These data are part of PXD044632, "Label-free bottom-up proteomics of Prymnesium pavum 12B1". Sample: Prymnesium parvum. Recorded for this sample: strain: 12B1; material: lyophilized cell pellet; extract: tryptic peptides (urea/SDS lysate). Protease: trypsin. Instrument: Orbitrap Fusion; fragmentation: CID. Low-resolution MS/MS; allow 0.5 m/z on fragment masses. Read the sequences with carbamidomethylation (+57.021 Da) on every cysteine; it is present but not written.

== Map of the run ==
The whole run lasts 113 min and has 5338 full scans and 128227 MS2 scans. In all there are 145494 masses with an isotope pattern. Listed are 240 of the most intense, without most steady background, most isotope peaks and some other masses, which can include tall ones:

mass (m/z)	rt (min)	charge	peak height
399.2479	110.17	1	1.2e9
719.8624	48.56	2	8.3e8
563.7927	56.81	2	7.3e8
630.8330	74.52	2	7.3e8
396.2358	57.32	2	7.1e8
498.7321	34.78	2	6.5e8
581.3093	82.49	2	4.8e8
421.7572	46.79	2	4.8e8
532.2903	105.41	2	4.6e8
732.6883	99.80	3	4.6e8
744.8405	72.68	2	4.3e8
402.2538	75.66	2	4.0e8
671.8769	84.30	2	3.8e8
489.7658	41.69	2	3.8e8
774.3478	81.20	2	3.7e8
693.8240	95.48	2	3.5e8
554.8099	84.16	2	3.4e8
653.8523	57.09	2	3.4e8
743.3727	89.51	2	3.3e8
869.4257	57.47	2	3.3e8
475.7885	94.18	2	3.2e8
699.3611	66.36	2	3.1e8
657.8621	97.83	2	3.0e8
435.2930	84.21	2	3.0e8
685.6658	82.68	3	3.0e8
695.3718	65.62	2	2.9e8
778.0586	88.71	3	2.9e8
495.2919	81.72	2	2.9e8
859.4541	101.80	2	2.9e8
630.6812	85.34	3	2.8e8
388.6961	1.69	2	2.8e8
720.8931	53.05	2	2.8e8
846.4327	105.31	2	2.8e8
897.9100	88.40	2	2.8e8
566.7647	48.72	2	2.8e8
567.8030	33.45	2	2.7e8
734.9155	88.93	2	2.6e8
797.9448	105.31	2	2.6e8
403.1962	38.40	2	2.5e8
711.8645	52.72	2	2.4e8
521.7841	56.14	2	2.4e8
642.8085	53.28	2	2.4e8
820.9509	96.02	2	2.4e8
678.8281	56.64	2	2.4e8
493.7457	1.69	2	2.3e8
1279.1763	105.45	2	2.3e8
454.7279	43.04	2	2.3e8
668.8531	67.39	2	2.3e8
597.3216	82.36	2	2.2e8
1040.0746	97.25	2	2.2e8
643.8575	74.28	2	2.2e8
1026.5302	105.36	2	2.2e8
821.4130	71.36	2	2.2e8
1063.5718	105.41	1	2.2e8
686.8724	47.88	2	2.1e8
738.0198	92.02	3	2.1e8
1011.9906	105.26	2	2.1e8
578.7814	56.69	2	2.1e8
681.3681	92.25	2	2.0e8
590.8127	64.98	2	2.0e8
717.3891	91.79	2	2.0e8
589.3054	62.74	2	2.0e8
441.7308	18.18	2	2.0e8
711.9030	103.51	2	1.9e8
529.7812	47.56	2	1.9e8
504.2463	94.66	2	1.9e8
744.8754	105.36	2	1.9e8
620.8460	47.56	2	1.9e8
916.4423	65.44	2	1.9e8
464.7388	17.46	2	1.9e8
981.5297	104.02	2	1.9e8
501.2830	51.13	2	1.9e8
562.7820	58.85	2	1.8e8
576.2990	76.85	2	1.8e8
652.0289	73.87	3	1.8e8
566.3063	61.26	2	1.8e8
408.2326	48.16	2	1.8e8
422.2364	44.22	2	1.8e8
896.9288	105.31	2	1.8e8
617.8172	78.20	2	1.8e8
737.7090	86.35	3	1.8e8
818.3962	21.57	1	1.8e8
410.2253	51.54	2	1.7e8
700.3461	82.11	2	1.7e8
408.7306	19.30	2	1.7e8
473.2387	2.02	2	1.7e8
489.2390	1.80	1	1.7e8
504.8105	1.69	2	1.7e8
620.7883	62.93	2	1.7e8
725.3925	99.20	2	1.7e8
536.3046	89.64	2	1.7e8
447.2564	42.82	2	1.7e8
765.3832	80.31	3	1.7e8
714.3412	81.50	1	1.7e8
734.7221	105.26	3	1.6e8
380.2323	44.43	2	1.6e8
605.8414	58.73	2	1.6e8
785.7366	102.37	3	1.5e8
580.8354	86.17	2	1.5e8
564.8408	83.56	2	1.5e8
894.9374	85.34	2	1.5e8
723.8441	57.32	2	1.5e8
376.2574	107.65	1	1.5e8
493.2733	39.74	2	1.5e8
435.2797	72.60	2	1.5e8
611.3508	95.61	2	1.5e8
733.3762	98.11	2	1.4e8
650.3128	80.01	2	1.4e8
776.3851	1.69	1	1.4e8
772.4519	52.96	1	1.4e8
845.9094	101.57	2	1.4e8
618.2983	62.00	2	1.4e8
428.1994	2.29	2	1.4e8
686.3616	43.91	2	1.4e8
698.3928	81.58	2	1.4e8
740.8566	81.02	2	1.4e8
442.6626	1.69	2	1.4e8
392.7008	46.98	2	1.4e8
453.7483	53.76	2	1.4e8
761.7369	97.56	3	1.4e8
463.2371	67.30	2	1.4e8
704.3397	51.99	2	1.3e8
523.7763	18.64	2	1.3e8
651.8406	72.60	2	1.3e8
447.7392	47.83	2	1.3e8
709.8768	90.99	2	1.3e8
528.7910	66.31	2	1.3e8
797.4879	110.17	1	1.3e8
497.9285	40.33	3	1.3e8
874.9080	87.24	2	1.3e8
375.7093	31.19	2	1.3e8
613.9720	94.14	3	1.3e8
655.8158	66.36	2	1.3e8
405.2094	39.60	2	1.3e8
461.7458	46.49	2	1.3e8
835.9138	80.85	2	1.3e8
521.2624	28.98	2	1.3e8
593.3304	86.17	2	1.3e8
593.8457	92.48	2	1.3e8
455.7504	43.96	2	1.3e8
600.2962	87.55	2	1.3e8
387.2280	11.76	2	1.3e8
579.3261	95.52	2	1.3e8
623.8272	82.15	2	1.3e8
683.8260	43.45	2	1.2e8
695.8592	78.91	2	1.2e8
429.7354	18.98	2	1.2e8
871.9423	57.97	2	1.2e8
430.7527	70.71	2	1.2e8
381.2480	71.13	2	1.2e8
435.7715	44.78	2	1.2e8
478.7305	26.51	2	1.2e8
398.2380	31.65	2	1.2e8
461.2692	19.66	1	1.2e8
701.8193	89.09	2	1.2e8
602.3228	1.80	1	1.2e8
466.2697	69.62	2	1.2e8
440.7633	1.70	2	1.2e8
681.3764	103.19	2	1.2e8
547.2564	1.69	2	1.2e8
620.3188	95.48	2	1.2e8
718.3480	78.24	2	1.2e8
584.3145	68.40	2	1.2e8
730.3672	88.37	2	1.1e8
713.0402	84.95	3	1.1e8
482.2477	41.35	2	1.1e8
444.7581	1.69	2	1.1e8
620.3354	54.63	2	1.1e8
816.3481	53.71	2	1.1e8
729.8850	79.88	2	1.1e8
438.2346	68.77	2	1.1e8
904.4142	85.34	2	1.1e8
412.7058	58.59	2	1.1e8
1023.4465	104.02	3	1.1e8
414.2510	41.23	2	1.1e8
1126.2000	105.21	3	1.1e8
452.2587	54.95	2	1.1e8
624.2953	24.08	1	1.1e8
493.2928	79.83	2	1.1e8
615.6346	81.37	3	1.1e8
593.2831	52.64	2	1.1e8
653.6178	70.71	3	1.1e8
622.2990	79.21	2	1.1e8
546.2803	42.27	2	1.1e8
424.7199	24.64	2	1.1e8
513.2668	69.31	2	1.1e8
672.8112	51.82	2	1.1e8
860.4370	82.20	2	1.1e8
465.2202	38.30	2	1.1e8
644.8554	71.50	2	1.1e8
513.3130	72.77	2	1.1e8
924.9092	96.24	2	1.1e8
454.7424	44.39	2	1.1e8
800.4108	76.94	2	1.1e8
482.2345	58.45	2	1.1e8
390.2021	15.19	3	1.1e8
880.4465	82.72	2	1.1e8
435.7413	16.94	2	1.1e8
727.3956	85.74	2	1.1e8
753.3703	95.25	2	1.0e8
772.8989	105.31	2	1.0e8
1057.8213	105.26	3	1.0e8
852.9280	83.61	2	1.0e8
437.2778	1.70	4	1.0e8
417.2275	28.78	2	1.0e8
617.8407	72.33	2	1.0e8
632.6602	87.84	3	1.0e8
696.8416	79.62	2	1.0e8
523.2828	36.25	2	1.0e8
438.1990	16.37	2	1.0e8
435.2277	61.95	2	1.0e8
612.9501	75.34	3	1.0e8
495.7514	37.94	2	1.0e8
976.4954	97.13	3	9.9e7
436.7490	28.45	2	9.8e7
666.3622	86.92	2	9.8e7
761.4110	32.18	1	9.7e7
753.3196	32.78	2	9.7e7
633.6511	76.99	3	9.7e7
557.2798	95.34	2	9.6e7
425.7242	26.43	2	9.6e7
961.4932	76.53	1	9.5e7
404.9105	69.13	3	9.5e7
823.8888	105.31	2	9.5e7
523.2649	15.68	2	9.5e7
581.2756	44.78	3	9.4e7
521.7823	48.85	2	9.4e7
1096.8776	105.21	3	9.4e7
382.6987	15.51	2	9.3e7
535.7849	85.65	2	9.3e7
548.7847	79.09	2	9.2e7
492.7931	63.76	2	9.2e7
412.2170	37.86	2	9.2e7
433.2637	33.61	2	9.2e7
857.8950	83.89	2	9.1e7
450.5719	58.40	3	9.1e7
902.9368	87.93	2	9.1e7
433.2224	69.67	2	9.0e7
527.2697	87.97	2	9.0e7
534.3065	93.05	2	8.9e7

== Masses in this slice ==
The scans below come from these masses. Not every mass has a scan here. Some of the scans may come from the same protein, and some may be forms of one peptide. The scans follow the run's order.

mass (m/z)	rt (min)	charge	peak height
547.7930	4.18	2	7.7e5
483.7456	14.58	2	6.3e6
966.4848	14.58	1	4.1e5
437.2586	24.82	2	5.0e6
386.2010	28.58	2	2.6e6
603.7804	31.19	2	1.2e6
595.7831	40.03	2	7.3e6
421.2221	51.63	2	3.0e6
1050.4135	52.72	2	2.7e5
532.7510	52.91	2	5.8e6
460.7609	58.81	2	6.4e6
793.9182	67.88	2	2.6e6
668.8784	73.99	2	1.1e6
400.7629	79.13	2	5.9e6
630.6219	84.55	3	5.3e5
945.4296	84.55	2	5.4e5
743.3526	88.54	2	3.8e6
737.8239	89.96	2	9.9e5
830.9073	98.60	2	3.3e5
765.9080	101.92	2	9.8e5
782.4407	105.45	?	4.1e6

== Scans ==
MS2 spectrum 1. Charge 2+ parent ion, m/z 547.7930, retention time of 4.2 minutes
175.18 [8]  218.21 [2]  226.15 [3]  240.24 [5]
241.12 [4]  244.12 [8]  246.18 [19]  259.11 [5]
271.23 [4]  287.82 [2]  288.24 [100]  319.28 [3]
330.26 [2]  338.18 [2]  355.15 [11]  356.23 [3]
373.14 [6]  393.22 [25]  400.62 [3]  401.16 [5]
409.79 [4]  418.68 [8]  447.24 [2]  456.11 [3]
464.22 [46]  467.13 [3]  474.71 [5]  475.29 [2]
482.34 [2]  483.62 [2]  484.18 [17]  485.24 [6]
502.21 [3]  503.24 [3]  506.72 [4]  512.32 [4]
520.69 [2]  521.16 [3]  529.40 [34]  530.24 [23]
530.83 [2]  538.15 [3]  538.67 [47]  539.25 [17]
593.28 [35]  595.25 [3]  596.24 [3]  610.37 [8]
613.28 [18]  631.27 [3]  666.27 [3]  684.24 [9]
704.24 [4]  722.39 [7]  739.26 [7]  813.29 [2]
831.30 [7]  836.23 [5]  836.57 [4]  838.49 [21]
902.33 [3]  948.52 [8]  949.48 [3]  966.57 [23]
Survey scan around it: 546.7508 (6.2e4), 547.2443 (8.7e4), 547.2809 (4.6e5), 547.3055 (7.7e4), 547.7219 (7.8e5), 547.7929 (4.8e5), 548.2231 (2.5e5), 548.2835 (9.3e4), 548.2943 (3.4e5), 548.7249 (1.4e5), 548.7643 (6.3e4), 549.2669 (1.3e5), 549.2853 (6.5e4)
Proposed sequence: not identified

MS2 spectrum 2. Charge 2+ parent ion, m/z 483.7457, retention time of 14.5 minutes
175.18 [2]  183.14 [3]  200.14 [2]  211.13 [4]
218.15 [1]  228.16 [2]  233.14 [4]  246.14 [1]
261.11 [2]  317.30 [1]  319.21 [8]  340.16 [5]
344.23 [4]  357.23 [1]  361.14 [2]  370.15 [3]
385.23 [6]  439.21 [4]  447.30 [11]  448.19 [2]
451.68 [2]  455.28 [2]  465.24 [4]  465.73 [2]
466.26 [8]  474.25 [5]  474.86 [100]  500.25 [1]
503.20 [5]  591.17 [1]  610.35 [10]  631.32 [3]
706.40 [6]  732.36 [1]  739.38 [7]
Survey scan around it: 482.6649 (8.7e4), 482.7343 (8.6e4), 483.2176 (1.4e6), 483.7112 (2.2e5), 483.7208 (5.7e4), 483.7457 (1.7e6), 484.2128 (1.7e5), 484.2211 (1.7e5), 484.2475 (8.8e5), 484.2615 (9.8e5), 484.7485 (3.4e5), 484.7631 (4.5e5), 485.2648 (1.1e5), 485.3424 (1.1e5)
Proposed sequence: QVEYQTAK
ID confidence: 99%
Close rivals: n/a
Peaks accounted for: 474.86: parent-H2O^2 | 447.30: y4 | 610.35: y5 | 319.21: y3 | 739.38: y6 | 503.20: b4-NH3 | 340.16: b3-NH3 | 211.13: b2-NH3 | 370.15: y6^2 | 631.32: b5-NH3 | 448.19: y4 iso1 | 228.16: b2 | 218.15: y2 | 357.23: b3

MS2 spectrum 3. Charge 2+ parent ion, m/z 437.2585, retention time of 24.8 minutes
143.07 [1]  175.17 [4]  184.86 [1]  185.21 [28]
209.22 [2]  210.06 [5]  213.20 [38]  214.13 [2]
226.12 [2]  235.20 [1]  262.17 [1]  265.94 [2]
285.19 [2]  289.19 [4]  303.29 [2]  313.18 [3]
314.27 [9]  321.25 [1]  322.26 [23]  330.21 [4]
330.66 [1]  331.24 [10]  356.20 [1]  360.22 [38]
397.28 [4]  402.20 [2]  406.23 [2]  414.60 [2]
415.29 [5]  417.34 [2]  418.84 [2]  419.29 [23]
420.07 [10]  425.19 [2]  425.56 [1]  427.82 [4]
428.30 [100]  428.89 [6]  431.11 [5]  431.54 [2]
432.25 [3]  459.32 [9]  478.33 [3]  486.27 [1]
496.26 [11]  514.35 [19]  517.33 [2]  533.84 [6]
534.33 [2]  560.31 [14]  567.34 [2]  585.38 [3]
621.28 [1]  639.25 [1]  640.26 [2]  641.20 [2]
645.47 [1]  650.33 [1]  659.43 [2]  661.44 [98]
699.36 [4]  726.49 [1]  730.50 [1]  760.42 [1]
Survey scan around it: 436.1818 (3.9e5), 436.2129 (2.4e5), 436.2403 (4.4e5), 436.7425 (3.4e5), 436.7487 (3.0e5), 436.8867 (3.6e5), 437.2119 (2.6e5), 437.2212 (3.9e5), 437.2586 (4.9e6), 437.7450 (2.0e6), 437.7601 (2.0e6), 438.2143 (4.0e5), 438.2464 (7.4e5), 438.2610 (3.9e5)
Proposed sequence: LVTTVANR
ID confidence: 99%
Close rivals: n/a
Peaks accounted for: 428.30: parent-H2O^2 | 661.44: y6 | 360.22: y3 | 213.20: b2 | 185.21: a2 | 322.26: y6-H2O^2 | 514.35: b5 | 560.31: y5 | 496.26: b5-H2O | 331.24: y6^2 | 314.27: b3 | 459.32: y4 | 415.29: b4 | 289.19: y2 | 397.28: b4-H2O | 175.17: y1 | 699.36: b7 | 585.38: b6

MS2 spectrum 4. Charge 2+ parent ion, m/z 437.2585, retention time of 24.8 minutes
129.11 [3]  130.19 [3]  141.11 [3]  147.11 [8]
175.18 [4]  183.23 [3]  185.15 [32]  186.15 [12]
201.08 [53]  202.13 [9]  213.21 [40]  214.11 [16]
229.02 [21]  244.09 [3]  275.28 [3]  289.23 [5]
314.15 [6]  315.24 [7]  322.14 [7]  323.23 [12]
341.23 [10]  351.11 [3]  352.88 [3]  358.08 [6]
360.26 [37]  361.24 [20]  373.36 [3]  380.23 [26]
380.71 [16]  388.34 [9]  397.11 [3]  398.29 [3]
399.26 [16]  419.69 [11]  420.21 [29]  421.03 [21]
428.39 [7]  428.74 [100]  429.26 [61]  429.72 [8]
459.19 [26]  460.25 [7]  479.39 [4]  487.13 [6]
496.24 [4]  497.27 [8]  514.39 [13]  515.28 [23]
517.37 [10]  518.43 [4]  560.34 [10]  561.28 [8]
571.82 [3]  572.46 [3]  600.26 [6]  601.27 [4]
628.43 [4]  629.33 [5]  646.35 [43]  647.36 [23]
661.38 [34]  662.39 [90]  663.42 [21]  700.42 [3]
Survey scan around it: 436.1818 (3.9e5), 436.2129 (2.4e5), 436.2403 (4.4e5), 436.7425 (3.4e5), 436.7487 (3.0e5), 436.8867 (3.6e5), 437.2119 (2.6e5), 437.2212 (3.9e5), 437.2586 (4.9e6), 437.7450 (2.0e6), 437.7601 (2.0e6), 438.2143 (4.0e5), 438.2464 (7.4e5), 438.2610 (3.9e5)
Same precursor as scan 3 and at about the same time. Shared peaks include that scan's b3, b5, y1, y2, y3, y4, y5 and y6.
Proposed sequence: LVTTVANR
ID confidence: 99%
Close rivals: n/a
Peaks accounted for: 213.21: b2 | 360.26: y3 | 661.38: y6 | 185.15: a2 | 459.19: y4 | 380.71: y7^2 | 514.39: b5 | 560.34: y5 | 460.25: y4 iso1 | 314.15: b3 | 289.23: y2 | 175.18: y1

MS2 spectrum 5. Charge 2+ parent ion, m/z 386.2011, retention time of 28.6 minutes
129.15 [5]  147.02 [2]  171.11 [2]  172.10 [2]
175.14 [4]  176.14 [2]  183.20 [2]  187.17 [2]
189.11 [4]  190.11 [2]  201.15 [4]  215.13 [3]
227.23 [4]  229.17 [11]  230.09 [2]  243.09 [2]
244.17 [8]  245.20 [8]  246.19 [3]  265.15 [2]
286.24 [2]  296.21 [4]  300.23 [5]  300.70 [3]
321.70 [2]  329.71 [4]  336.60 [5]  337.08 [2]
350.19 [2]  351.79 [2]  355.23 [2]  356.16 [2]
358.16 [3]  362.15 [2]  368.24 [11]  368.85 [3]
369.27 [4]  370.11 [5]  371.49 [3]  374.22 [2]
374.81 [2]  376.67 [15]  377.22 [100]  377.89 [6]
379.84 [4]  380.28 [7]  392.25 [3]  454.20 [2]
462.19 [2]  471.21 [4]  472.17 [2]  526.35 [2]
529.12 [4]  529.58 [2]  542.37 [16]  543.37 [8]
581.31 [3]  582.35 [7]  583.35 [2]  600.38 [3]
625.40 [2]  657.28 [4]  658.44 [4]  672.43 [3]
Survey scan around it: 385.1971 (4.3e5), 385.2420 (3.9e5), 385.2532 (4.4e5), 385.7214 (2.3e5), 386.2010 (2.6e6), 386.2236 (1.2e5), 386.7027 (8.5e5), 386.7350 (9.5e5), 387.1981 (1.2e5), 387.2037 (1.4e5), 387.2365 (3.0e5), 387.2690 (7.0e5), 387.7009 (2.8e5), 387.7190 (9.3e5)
Proposed sequence: LEGEPAR
ID confidence: 25%
Close rivals: none of these, probability 75%
Peaks accounted for: 377.22: parent-H2O^2 | 229.17: y2-NH3 | 300.23: b3 | 175.14: y1 | 215.13: a2

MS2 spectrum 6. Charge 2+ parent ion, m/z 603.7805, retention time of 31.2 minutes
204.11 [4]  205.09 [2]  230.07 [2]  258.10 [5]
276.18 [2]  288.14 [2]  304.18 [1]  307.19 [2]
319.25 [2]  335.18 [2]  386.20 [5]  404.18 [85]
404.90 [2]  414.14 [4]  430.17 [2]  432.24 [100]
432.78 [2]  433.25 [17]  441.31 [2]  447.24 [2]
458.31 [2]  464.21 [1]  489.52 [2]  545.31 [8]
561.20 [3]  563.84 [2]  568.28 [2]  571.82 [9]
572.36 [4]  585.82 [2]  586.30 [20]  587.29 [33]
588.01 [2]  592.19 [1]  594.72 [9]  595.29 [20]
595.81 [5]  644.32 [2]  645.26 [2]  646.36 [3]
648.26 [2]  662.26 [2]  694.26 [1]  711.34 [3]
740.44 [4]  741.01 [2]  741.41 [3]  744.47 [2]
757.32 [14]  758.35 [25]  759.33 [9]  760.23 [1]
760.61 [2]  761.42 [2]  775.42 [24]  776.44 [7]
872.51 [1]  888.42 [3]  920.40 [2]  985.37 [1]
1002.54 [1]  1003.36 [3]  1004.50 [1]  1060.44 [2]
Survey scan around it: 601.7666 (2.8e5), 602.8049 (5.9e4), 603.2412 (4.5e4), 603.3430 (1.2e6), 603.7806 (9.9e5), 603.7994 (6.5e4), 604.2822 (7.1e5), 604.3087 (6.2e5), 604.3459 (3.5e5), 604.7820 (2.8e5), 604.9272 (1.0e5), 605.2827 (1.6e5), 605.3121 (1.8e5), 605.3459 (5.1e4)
Proposed sequence: M(ox)GNQNTLPMGK
ID confidence: 99%
Close rivals: n/a
Peaks accounted for: 432.24: y4 | 758.35: b7-NH3 | 775.42: b7 | 757.32: b7-H2O | 594.72: parent-H2O^2 | 759.33: b7-NH3 iso1 | 545.31: y5 | 776.44: b7 iso1 | 204.11: y2 | 414.14: y4-H2O | 561.20: b5 | 646.36: y6 | 888.42: y8 | 1003.36: b9 | 662.26: b6 | 335.18: y3 | 430.17: b4-NH3 | 319.25: b3 | 205.09: b2 | 447.24: b4 | 1060.44: b10 | 1004.50: b9 iso1

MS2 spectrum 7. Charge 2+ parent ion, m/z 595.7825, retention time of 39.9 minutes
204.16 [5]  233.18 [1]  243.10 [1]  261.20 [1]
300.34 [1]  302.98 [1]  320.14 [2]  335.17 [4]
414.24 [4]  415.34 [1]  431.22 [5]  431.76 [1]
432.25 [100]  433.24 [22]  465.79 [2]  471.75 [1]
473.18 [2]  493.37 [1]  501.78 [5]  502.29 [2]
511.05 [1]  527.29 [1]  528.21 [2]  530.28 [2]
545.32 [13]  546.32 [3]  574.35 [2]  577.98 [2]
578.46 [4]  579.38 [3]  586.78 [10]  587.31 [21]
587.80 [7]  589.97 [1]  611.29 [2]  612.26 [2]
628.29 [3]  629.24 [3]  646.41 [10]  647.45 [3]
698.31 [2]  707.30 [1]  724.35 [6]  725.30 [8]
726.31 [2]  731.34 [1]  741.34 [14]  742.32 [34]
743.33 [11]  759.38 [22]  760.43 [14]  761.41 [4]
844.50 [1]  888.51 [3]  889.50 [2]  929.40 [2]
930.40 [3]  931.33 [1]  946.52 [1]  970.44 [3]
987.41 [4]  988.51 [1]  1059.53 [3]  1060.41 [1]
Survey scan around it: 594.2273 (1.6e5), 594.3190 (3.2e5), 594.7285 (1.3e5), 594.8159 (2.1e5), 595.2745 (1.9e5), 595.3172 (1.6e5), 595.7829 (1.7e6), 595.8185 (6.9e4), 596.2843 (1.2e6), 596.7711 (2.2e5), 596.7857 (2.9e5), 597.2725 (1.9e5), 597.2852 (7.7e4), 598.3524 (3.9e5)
Against scan 6, the neutral mass is about 16.00 Da lighter. Shared peaks include scan 6's y2, y3, y4, y5, y6 and y8. Moved by the same mass: that scan's b4 to 431.22, b7 to 759.38, b9 to 987.41.
Proposed sequence: MGNQNTLPMGK
ID confidence: 99%
Close rivals: n/a
Peaks accounted for: 432.25: y4 | 742.32: b7-NH3 | 433.24: y4 iso1 | 759.38: b7 | 741.34: b7-H2O | 760.43: y7 | 545.32: y5 | 743.33: b7-NH3 iso1 | 586.78: parent-H2O^2 | 646.41: y6 | 431.22: b4 | 501.78: y9^2 | 204.16: y2 | 761.41: y7 iso1 | 335.17: y3 | 987.41: b9 | 629.24: b6-NH3 | 888.51: y8 | 647.45: y6 iso1 | 546.32: y5 iso1 | 970.44: b9-NH3 | 1059.53: y10 | 889.50: y8 iso1 | 988.51: b9 iso1 | 1060.41: y10 iso1

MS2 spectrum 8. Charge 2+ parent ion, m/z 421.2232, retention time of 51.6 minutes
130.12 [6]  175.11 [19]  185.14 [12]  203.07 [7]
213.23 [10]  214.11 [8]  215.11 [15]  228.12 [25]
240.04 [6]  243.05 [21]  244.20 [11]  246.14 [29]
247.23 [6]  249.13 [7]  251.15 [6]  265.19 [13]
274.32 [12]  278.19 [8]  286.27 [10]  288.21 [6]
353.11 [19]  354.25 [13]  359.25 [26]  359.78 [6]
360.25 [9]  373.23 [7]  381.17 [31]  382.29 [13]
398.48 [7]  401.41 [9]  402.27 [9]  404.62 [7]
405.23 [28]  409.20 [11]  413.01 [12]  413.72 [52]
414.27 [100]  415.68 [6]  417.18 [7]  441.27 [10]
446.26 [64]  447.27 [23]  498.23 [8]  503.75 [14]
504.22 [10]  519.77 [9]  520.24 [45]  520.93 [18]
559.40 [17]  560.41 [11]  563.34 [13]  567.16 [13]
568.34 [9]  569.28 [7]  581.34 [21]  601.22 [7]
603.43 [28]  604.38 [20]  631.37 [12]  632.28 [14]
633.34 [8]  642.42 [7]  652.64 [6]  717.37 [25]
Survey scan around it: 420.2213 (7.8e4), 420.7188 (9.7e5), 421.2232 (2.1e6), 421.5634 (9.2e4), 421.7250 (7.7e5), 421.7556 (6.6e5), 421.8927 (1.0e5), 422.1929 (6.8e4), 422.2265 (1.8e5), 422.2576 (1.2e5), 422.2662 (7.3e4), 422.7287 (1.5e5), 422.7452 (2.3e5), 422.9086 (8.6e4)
Proposed sequence: unidentified

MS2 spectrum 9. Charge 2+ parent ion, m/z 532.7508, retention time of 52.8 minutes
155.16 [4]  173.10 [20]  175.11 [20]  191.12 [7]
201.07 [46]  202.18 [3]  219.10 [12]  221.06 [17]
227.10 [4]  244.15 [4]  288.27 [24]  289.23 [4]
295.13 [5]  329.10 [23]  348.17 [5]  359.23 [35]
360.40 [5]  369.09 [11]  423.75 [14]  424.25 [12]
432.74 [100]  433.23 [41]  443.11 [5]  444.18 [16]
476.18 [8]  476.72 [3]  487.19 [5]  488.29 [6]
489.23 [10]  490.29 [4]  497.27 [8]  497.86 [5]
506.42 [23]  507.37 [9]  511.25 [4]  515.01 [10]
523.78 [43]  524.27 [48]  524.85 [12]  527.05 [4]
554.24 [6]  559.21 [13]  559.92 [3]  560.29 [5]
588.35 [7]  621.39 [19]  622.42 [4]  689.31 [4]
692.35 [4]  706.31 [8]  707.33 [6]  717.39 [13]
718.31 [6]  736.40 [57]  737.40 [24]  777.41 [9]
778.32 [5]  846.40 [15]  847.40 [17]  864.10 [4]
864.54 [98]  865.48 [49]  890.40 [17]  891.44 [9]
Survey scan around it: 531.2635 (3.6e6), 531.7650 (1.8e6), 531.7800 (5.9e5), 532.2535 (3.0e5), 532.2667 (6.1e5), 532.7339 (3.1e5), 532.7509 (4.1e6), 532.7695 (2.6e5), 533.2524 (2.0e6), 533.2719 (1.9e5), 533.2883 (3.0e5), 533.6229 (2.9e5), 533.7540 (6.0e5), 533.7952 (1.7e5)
Proposed sequence: AEQDDFALR
ID confidence: 99%
Close rivals: n/a
Peaks accounted for: 432.74: y7^2 | 864.54: y7 | 736.40: y6 | 865.48: y7 iso1 | 201.07: b2 | 523.78: parent-H2O^2 | 359.23: y3 | 737.40: y6 iso1 | 288.27: y2 | 329.10: b3 | 506.42: y4 | 173.10: a2 | 175.11: y1 | 621.39: y5 | 890.40: b8 | 847.40: y7-NH3 | 444.18: b4 | 846.40: y7-H2O | 423.75: y7-H2O^2 | 559.21: b5 | 777.41: b7 | 507.37: y4 iso1 | 891.44: b8 iso1 | 497.27: y8^2 | 706.31: b6 | 778.32: b7 iso1 | 360.40: y3 iso1 | 689.31: b6-NH3 | 622.42: y5 iso1

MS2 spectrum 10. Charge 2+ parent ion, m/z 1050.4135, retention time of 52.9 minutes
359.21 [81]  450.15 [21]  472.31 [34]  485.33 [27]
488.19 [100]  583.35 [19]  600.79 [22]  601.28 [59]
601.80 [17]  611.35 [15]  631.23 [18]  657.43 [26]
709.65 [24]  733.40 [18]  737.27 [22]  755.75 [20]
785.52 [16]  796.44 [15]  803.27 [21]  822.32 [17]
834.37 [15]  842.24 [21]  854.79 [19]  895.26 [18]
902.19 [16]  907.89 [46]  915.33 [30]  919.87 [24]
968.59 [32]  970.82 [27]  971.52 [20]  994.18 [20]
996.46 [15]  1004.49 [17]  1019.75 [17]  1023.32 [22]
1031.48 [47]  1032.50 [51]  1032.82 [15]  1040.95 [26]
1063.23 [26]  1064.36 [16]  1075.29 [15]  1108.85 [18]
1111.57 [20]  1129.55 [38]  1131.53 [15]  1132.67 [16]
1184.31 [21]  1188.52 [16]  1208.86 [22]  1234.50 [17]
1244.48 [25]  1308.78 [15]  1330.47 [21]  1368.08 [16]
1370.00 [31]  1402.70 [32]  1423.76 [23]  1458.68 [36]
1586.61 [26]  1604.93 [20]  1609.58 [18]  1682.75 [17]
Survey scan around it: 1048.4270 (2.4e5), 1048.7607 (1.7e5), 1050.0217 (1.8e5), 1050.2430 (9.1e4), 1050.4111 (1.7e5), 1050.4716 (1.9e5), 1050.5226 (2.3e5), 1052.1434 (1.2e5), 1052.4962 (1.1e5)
Proposed sequence: no peptide assigned

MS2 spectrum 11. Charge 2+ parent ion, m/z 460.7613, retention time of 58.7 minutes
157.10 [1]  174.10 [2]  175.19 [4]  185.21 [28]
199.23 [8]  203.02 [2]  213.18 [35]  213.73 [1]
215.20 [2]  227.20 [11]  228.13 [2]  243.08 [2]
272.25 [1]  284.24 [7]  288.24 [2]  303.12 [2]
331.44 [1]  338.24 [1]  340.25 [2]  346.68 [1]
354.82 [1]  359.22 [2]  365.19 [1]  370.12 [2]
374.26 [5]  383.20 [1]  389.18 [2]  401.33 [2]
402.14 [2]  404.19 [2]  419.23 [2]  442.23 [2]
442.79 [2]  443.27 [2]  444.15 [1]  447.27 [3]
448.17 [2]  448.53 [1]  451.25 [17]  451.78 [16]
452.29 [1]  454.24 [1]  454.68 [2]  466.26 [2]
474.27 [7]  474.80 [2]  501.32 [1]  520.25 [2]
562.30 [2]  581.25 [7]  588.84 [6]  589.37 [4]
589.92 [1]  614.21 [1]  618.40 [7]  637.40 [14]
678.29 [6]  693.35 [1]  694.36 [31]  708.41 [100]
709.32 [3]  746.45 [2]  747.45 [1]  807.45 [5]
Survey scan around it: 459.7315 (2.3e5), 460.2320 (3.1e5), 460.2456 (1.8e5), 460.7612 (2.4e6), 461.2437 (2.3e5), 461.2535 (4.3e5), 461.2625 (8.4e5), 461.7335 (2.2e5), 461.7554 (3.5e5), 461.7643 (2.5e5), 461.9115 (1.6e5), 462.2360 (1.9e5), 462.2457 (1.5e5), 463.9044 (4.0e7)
Proposed sequence: LVAYDLAR
ID confidence: 99%
Close rivals: n/a
Peaks accounted for: 708.41: y6 | 213.18: b2 | 185.21: a2 | 451.78: parent-H2O^2 | 637.40: y5 | 284.24: b3 | 474.27: y4 | 807.45: y7 | 175.19: y1 | 709.32: y6 iso1 | 447.27: b4

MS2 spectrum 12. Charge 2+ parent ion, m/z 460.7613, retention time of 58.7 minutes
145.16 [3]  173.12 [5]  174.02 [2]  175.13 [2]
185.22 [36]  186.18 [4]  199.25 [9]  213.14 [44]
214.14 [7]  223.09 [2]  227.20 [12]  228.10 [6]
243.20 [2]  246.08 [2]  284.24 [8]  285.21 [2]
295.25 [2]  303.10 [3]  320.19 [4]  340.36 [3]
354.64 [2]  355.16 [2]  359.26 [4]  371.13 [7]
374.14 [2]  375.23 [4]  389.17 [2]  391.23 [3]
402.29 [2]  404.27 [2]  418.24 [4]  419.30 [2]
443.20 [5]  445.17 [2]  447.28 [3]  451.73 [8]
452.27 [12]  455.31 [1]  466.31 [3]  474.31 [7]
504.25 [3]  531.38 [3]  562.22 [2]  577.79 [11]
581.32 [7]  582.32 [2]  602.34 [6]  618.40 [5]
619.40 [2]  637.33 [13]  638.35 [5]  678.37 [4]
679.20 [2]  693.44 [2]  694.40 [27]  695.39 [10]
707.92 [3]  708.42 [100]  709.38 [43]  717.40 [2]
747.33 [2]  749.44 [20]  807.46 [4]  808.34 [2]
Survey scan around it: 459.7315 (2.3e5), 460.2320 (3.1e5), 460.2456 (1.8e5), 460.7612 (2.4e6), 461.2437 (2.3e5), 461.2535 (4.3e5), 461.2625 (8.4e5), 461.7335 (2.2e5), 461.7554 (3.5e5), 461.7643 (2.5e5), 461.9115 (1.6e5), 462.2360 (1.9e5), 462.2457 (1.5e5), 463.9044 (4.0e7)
Same precursor as scan 11 and at about the same time. Shared peaks include scan 11's b2, b3, b4, y1, y4, y5, y6 and y7.
Proposed sequence: LVAYDLAR
ID confidence: 99%
Close rivals: n/a
Peaks accounted for: 708.42: y6 | 213.14: b2 | 709.38: y6 iso1 | 185.22: a2 | 637.33: y5 | 451.73: parent-H2O^2 | 284.24: b3 | 474.31: y4 | 638.35: y5 iso1 | 807.46: y7 | 359.26: y3 | 447.28: b4 | 175.13: y1 | 808.34: y7 iso1

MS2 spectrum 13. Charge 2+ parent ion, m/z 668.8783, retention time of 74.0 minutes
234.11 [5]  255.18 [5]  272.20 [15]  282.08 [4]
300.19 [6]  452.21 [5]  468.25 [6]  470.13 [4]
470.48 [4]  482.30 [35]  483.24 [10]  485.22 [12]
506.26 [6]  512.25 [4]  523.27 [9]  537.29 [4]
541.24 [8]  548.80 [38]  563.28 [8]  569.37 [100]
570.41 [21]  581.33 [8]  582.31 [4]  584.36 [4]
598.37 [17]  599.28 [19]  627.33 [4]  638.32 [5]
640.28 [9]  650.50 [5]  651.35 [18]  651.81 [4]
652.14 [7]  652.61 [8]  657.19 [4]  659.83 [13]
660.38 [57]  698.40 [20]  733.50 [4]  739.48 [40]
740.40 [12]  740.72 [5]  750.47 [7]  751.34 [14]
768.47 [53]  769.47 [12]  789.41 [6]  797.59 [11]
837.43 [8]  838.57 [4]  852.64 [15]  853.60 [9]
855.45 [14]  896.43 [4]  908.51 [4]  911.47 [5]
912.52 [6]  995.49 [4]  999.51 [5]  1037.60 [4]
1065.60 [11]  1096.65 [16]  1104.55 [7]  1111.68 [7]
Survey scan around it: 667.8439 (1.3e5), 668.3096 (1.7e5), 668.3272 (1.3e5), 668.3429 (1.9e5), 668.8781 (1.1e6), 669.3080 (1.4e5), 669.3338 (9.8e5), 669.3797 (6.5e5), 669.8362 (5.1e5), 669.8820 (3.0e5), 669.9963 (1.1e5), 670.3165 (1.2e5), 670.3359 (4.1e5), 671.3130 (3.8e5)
Proposed sequence: LADGQLAVSPLPR
ID confidence: 99%
Close rivals: n/a
Peaks accounted for: 569.37: y5 | 768.47: b8 | 739.48: y7 | 482.30: y4 | 570.41: y5 iso1 | 651.35: b7-H2O | 598.37: b6 | 272.20: y2 or a3 | 852.64: y8 | 855.45: b9 | 751.34: b8-NH3 | 659.83: parent-H2O^2 | 485.22: b5 | 740.40: y7 iso1 | 769.47: b8 iso1 | 1065.60: b11 | 483.24: y4 iso1 | 853.60: y8 iso1 | 581.33: b6-NH3 | 837.43: b9-H2O | 750.47: b8-H2O | 300.19: b3 | 468.25: b5-NH3 | 255.18: y2-NH3 | 650.50: y6-H2O | 282.08: b3-H2O | 582.31: b6-NH3 iso1

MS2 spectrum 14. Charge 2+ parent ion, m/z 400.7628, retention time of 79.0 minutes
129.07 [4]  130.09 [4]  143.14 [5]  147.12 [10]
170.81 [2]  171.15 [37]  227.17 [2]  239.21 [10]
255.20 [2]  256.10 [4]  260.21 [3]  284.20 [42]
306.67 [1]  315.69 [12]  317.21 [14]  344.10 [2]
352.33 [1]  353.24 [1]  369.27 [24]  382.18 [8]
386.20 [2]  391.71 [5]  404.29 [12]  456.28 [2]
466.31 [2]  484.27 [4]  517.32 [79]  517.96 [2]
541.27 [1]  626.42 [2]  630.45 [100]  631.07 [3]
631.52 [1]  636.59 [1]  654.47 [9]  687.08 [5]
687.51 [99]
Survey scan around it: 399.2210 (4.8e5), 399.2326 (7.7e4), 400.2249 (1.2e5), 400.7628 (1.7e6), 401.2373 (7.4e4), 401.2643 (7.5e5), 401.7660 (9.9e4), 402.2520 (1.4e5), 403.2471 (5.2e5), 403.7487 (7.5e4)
Proposed sequence: LGLLSGLK
ID confidence: 99%
Close rivals: n/a
Peaks accounted for: 630.45: y6 | 687.51: y7 | 517.32: y5 | 284.20: b3 | 171.15: b2 | 369.27: a4 | 317.21: y3 | 315.69: y6^2 | 404.29: y4 | 147.12: y1 | 654.47: b7 | 391.71: parent-H2O^2 | 143.14: a2 | 484.27: b5 | 256.10: a3 | 129.07: y1-H2O | 260.21: y2 | 466.31: b5-H2O | 626.42: a7

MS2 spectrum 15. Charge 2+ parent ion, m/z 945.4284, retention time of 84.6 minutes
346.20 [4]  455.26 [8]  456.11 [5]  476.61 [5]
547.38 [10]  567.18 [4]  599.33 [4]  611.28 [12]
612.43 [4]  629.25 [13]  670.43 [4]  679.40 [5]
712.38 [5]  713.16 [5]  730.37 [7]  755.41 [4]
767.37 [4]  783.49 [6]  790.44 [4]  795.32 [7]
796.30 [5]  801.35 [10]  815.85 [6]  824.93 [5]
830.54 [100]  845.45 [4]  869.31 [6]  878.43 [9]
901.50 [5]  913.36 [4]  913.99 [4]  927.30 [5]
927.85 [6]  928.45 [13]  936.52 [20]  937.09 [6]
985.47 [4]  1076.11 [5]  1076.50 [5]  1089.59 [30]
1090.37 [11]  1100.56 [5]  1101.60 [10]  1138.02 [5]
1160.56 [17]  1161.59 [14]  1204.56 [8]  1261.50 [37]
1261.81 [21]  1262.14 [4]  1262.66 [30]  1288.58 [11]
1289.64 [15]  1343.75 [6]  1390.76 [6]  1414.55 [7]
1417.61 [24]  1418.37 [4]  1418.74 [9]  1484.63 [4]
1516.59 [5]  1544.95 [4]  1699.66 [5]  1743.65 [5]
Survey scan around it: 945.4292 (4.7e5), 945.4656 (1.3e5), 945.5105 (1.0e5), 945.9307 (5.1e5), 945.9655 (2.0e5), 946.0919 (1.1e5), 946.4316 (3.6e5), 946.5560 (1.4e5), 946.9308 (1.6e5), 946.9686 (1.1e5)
Proposed sequence: SATNVEQAFM(ox)TM(ox)ASEIK
ID confidence: 99%
Close rivals: n/a
Peaks accounted for: 1089.59: y9 | 1417.61: y12 | 936.52: parent-H2O^2 | 1160.56: y10 | 1161.59: y10 iso1 | 1288.58: y11 | 801.35: b8 | 547.38: y5 | 455.26: b5-H2O | 795.32: y7 | 730.37: b7 | 1414.55: b13 | 783.49: b8-H2O | 815.85: y14^2 | 713.16: b7-NH3 | 1516.59: y13 | 1743.65: b16 | 712.38: b7-H2O | 1484.63: b14-NH3 | 346.20: a4

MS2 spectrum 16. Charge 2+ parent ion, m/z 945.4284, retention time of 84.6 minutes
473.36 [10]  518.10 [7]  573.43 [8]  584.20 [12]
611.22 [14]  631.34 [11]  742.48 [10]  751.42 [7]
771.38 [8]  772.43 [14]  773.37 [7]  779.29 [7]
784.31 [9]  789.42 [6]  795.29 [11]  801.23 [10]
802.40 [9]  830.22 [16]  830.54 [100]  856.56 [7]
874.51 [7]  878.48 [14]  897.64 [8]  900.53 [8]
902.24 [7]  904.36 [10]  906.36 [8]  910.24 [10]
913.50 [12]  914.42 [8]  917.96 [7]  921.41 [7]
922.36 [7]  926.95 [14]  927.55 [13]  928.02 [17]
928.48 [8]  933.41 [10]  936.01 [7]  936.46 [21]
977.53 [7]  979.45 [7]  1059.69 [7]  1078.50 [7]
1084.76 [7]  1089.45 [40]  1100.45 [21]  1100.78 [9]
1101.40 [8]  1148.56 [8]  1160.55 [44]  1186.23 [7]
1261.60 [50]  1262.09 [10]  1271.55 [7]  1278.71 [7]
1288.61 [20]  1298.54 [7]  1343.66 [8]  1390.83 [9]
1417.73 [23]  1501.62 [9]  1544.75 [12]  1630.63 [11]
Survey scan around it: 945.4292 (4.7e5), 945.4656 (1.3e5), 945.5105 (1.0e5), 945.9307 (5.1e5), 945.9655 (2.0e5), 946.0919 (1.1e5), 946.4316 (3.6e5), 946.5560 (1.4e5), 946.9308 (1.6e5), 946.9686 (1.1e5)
The same precursor as scan 15 and at about the same time. The peaks in common include that scan's b8, y7, y9, y10, y11 and y12.
Proposed sequence: SATNVEQAFM(ox)TM(ox)ASEIK
ID confidence: 99%
Close rivals: n/a
Peaks accounted for: 1160.55: y10 | 1089.45: y9 | 1417.73: y12 | 936.46: parent-H2O^2 | 1288.61: y11 | 584.20: b6-H2O | 1630.63: y14 or b15 | 795.29: y7 | 801.23: b8 | 473.36: b5 | 784.31: b8-NH3 | 1501.62: b14 | 1343.66: b12 | 1271.55: y11-NH3 | 1078.50: b10-NH3

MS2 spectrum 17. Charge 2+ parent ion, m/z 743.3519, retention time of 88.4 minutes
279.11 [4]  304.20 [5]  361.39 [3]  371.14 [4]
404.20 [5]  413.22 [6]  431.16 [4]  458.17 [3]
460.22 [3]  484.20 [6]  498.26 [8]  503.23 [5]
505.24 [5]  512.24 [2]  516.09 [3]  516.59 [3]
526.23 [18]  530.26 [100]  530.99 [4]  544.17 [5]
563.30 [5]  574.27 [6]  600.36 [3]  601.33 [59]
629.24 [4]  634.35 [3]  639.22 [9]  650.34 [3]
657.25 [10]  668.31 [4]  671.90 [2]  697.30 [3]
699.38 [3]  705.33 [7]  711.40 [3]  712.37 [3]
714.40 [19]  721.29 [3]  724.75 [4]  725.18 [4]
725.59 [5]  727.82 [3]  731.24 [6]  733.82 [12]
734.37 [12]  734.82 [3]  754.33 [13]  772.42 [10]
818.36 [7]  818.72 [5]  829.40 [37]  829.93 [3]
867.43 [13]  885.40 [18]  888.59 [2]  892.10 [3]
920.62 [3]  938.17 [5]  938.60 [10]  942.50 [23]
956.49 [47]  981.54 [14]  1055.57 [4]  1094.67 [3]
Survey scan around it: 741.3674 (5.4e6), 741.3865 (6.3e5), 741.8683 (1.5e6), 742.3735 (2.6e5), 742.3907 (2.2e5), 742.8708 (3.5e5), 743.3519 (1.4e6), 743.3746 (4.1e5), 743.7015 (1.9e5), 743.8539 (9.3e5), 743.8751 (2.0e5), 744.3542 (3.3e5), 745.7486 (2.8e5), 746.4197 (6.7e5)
Proposed sequence: EGEDLLDLAPEER
ID confidence: 99%
Close rivals: n/a
Peaks accounted for: 530.26: y4 | 601.33: y5 | 956.49: b9 | 829.40: y7 | 942.50: y8 | 714.40: y6 | 885.40: b8 | 526.23: b5-H2O | 867.43: b8-H2O | 754.33: b7-H2O | 734.37: parent-H2O^2 | 657.25: b6 | 772.42: b7 | 938.60: b9-H2O | 639.22: b6-H2O | 413.22: b4-H2O | 304.20: y2 | 544.17: b5 | 1055.57: y9 | 431.16: b4 | 650.34: y11^2 | 512.24: y4-H2O

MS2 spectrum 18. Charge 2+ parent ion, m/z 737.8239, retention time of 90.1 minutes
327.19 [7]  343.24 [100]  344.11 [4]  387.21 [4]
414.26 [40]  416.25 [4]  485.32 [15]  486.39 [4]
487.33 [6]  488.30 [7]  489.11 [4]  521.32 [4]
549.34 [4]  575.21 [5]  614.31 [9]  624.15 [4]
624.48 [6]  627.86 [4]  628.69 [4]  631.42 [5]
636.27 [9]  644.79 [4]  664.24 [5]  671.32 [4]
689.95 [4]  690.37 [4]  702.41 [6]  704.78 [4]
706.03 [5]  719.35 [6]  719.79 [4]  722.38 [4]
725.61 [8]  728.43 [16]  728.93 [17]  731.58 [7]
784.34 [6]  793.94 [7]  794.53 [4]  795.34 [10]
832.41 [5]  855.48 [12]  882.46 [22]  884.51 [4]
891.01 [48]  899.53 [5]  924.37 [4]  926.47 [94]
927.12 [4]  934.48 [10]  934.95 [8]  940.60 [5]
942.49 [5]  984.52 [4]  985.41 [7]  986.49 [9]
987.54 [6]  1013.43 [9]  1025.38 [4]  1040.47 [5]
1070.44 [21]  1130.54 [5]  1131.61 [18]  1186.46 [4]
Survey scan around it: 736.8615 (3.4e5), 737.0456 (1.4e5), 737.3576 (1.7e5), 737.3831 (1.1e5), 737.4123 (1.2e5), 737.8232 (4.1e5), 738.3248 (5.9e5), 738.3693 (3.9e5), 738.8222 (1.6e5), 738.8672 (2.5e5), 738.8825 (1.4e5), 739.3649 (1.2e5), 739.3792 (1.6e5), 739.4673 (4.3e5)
Proposed sequence: MSSVGMSMDFINR
ID confidence: 99%
Close rivals: n/a
Peaks accounted for: 926.47: b9 | 882.46: y7 | 1070.44: y9 | 728.93: parent-H2O^2 | 795.34: y6 | 1013.43: y8 | 664.24: y5 | 575.21: b6-H2O | 387.21: b4-H2O | 549.34: y4 | 1186.46: b11

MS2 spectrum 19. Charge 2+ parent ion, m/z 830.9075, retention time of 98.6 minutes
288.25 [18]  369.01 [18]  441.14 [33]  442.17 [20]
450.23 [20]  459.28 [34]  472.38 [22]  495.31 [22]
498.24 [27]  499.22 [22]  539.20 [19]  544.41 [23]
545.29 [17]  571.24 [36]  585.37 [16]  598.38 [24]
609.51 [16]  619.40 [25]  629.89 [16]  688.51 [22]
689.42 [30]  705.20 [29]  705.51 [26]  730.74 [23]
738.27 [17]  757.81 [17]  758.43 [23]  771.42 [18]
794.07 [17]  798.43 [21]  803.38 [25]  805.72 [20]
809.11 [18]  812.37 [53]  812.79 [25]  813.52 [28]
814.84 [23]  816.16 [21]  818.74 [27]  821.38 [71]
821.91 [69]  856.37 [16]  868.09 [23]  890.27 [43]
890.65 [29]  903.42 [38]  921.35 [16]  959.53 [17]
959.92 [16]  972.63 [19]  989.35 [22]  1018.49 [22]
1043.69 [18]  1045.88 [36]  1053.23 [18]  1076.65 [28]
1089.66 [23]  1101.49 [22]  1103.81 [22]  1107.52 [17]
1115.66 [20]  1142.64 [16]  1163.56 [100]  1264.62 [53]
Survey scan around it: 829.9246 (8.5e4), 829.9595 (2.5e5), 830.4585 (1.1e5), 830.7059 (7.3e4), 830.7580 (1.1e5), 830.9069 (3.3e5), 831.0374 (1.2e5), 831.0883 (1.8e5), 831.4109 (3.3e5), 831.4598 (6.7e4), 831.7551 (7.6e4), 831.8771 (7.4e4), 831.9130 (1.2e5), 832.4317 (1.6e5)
Proposed sequence: PADLTSWSDSEALLR
ID confidence: 99%
Close rivals: n/a
Peaks accounted for: 1163.56: y10 | 821.91: parent-H2O^2 | 1264.62: y11 | 890.27: y8 | 689.42: y12^2 | 1076.65: y9 | 498.24: b5 | 803.38: y7 | 688.51: y6 | 472.38: y4 | 288.25: y2 | 771.42: b7 | 585.37: b6

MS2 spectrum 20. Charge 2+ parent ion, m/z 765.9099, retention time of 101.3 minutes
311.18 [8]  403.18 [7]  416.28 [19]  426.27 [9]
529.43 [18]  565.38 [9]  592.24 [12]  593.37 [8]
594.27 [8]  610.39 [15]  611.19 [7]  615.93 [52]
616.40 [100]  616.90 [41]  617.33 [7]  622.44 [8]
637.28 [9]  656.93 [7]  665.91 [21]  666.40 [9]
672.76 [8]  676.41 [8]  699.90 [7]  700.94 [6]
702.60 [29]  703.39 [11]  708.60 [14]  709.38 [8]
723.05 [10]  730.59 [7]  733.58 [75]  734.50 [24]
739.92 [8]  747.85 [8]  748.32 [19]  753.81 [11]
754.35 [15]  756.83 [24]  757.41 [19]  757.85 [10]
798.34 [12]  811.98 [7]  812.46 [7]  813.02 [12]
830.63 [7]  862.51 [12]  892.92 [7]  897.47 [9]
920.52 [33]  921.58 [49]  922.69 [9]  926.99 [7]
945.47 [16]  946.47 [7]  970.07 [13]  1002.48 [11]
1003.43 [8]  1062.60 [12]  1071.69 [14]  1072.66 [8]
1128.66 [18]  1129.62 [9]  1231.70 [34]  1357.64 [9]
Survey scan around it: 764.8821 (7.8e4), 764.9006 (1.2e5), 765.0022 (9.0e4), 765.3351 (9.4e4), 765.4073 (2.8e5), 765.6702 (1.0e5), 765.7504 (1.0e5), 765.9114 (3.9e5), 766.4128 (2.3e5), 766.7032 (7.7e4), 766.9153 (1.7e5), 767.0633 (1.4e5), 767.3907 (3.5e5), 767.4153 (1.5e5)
Proposed sequence: ISSDGPLQGFLLQR
ID confidence: 95%
Close rivals: n/a
Peaks accounted for: 733.58: y6 | 734.50: y6 iso1 | 756.83: parent-H2O^2 | 665.91: y12^2 | 416.28: y3 | 1128.66: y10 | 529.43: y4 | 1071.69: y9 | 798.34: b8 | 1002.48: b10 | 1129.62: y10 iso1 | 1072.66: y9 iso1 | 622.44: y11^2 | 676.41: y5 | 1003.43: b10 iso1 | 403.18: b4 | 656.93: y12-H2O^2

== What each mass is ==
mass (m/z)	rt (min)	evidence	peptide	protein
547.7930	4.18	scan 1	no label	-
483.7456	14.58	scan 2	QVEYQTAK	Uncharacterized protein (A0AB34JX60)
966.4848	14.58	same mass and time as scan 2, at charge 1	QVEYQTAK	Uncharacterized protein (A0AB34JX60)
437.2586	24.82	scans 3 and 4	LVTTVANR	acetyl-CoA C-acyltransferase (A0AB34K0Q0)
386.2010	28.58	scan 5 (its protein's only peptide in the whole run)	LEGEPAR (only a guess)	Ion transport domain-containing protein (A0AB34J817), if the peptide is right (rests on one peptide)
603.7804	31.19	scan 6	M(ox)GNQNTLPMGK	Uncharacterized protein (A0AB34JX60)
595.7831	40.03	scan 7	MGNQNTLPMGK	Uncharacterized protein (A0AB34JX60)
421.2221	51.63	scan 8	no label	-
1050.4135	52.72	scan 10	no label	-
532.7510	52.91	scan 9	AEQDDFALR	acetyl-CoA C-acyltransferase (A0AB34K0Q0)
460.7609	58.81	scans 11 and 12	LVAYDLAR	acetyl-CoA C-acyltransferase (A0AB34K0Q0)
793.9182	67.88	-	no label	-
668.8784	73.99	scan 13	LADGQLAVSPLPR	Nucleoporin Nup133/Nup155-like C-terminal domain-containing protein (A0AB34IGI5)
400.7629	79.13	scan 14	LGLLSGLK	acetyl-CoA C-acyltransferase (A0AB34K0Q0)
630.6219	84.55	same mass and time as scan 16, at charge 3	SATNVEQAFM(ox)TM(ox)ASEIK	Uncharacterized protein (A0AB34JX60)
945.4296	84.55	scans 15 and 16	SATNVEQAFM(ox)TM(ox)ASEIK	Uncharacterized protein (A0AB34JX60)
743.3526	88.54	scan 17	EGEDLLDLAPEER	ABC transporter domain-containing protein (A0AB34K1U0)
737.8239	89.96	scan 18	MSSVGMSMDFINR	ABC transporter domain-containing protein (A0AB34K1U0)
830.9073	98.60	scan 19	PADLTSWSDSEALLR	Nucleoporin Nup133/Nup155-like C-terminal domain-containing protein (A0AB34IGI5)
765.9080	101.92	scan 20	ISSDGPLQGFLLQR	Nucleoporin Nup133/Nup155-like C-terminal domain-containing protein (A0AB34IGI5)
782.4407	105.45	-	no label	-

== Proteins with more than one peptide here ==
- Scans 2, 6, 7, 15 and 16: 3 peptides of Uncharacterized protein (AB1Y20_015210, A0AB34JX60). These scans cover residues 130-137, 154-170 and 181-191 of its 202 residues.
- Scans 3, 4, 9, 11, 12 and 14: 4 peptides of acetyl-CoA C-acyltransferase (AB1Y20_008943, A0AB34K0Q0). These scans cover residues 30-37, 152-159, 195-203 and 390-397 of its 426 residues.
- Scans 13, 19 and 20: 3 peptides of Nucleoporin Nup133/Nup155-like C-terminal domain-containing protein (AB1Y20_013776, A0AB34IGI5). These scans cover residues 202-214, 689-703 and 1161-1174 of its 1220 residues.
- Scans 17 and 18: 2 peptides of ABC transporter domain-containing protein (AB1Y20_015741, A0AB34K1U0). These scans cover residues 107-119 and 172-184 of its 291 residues.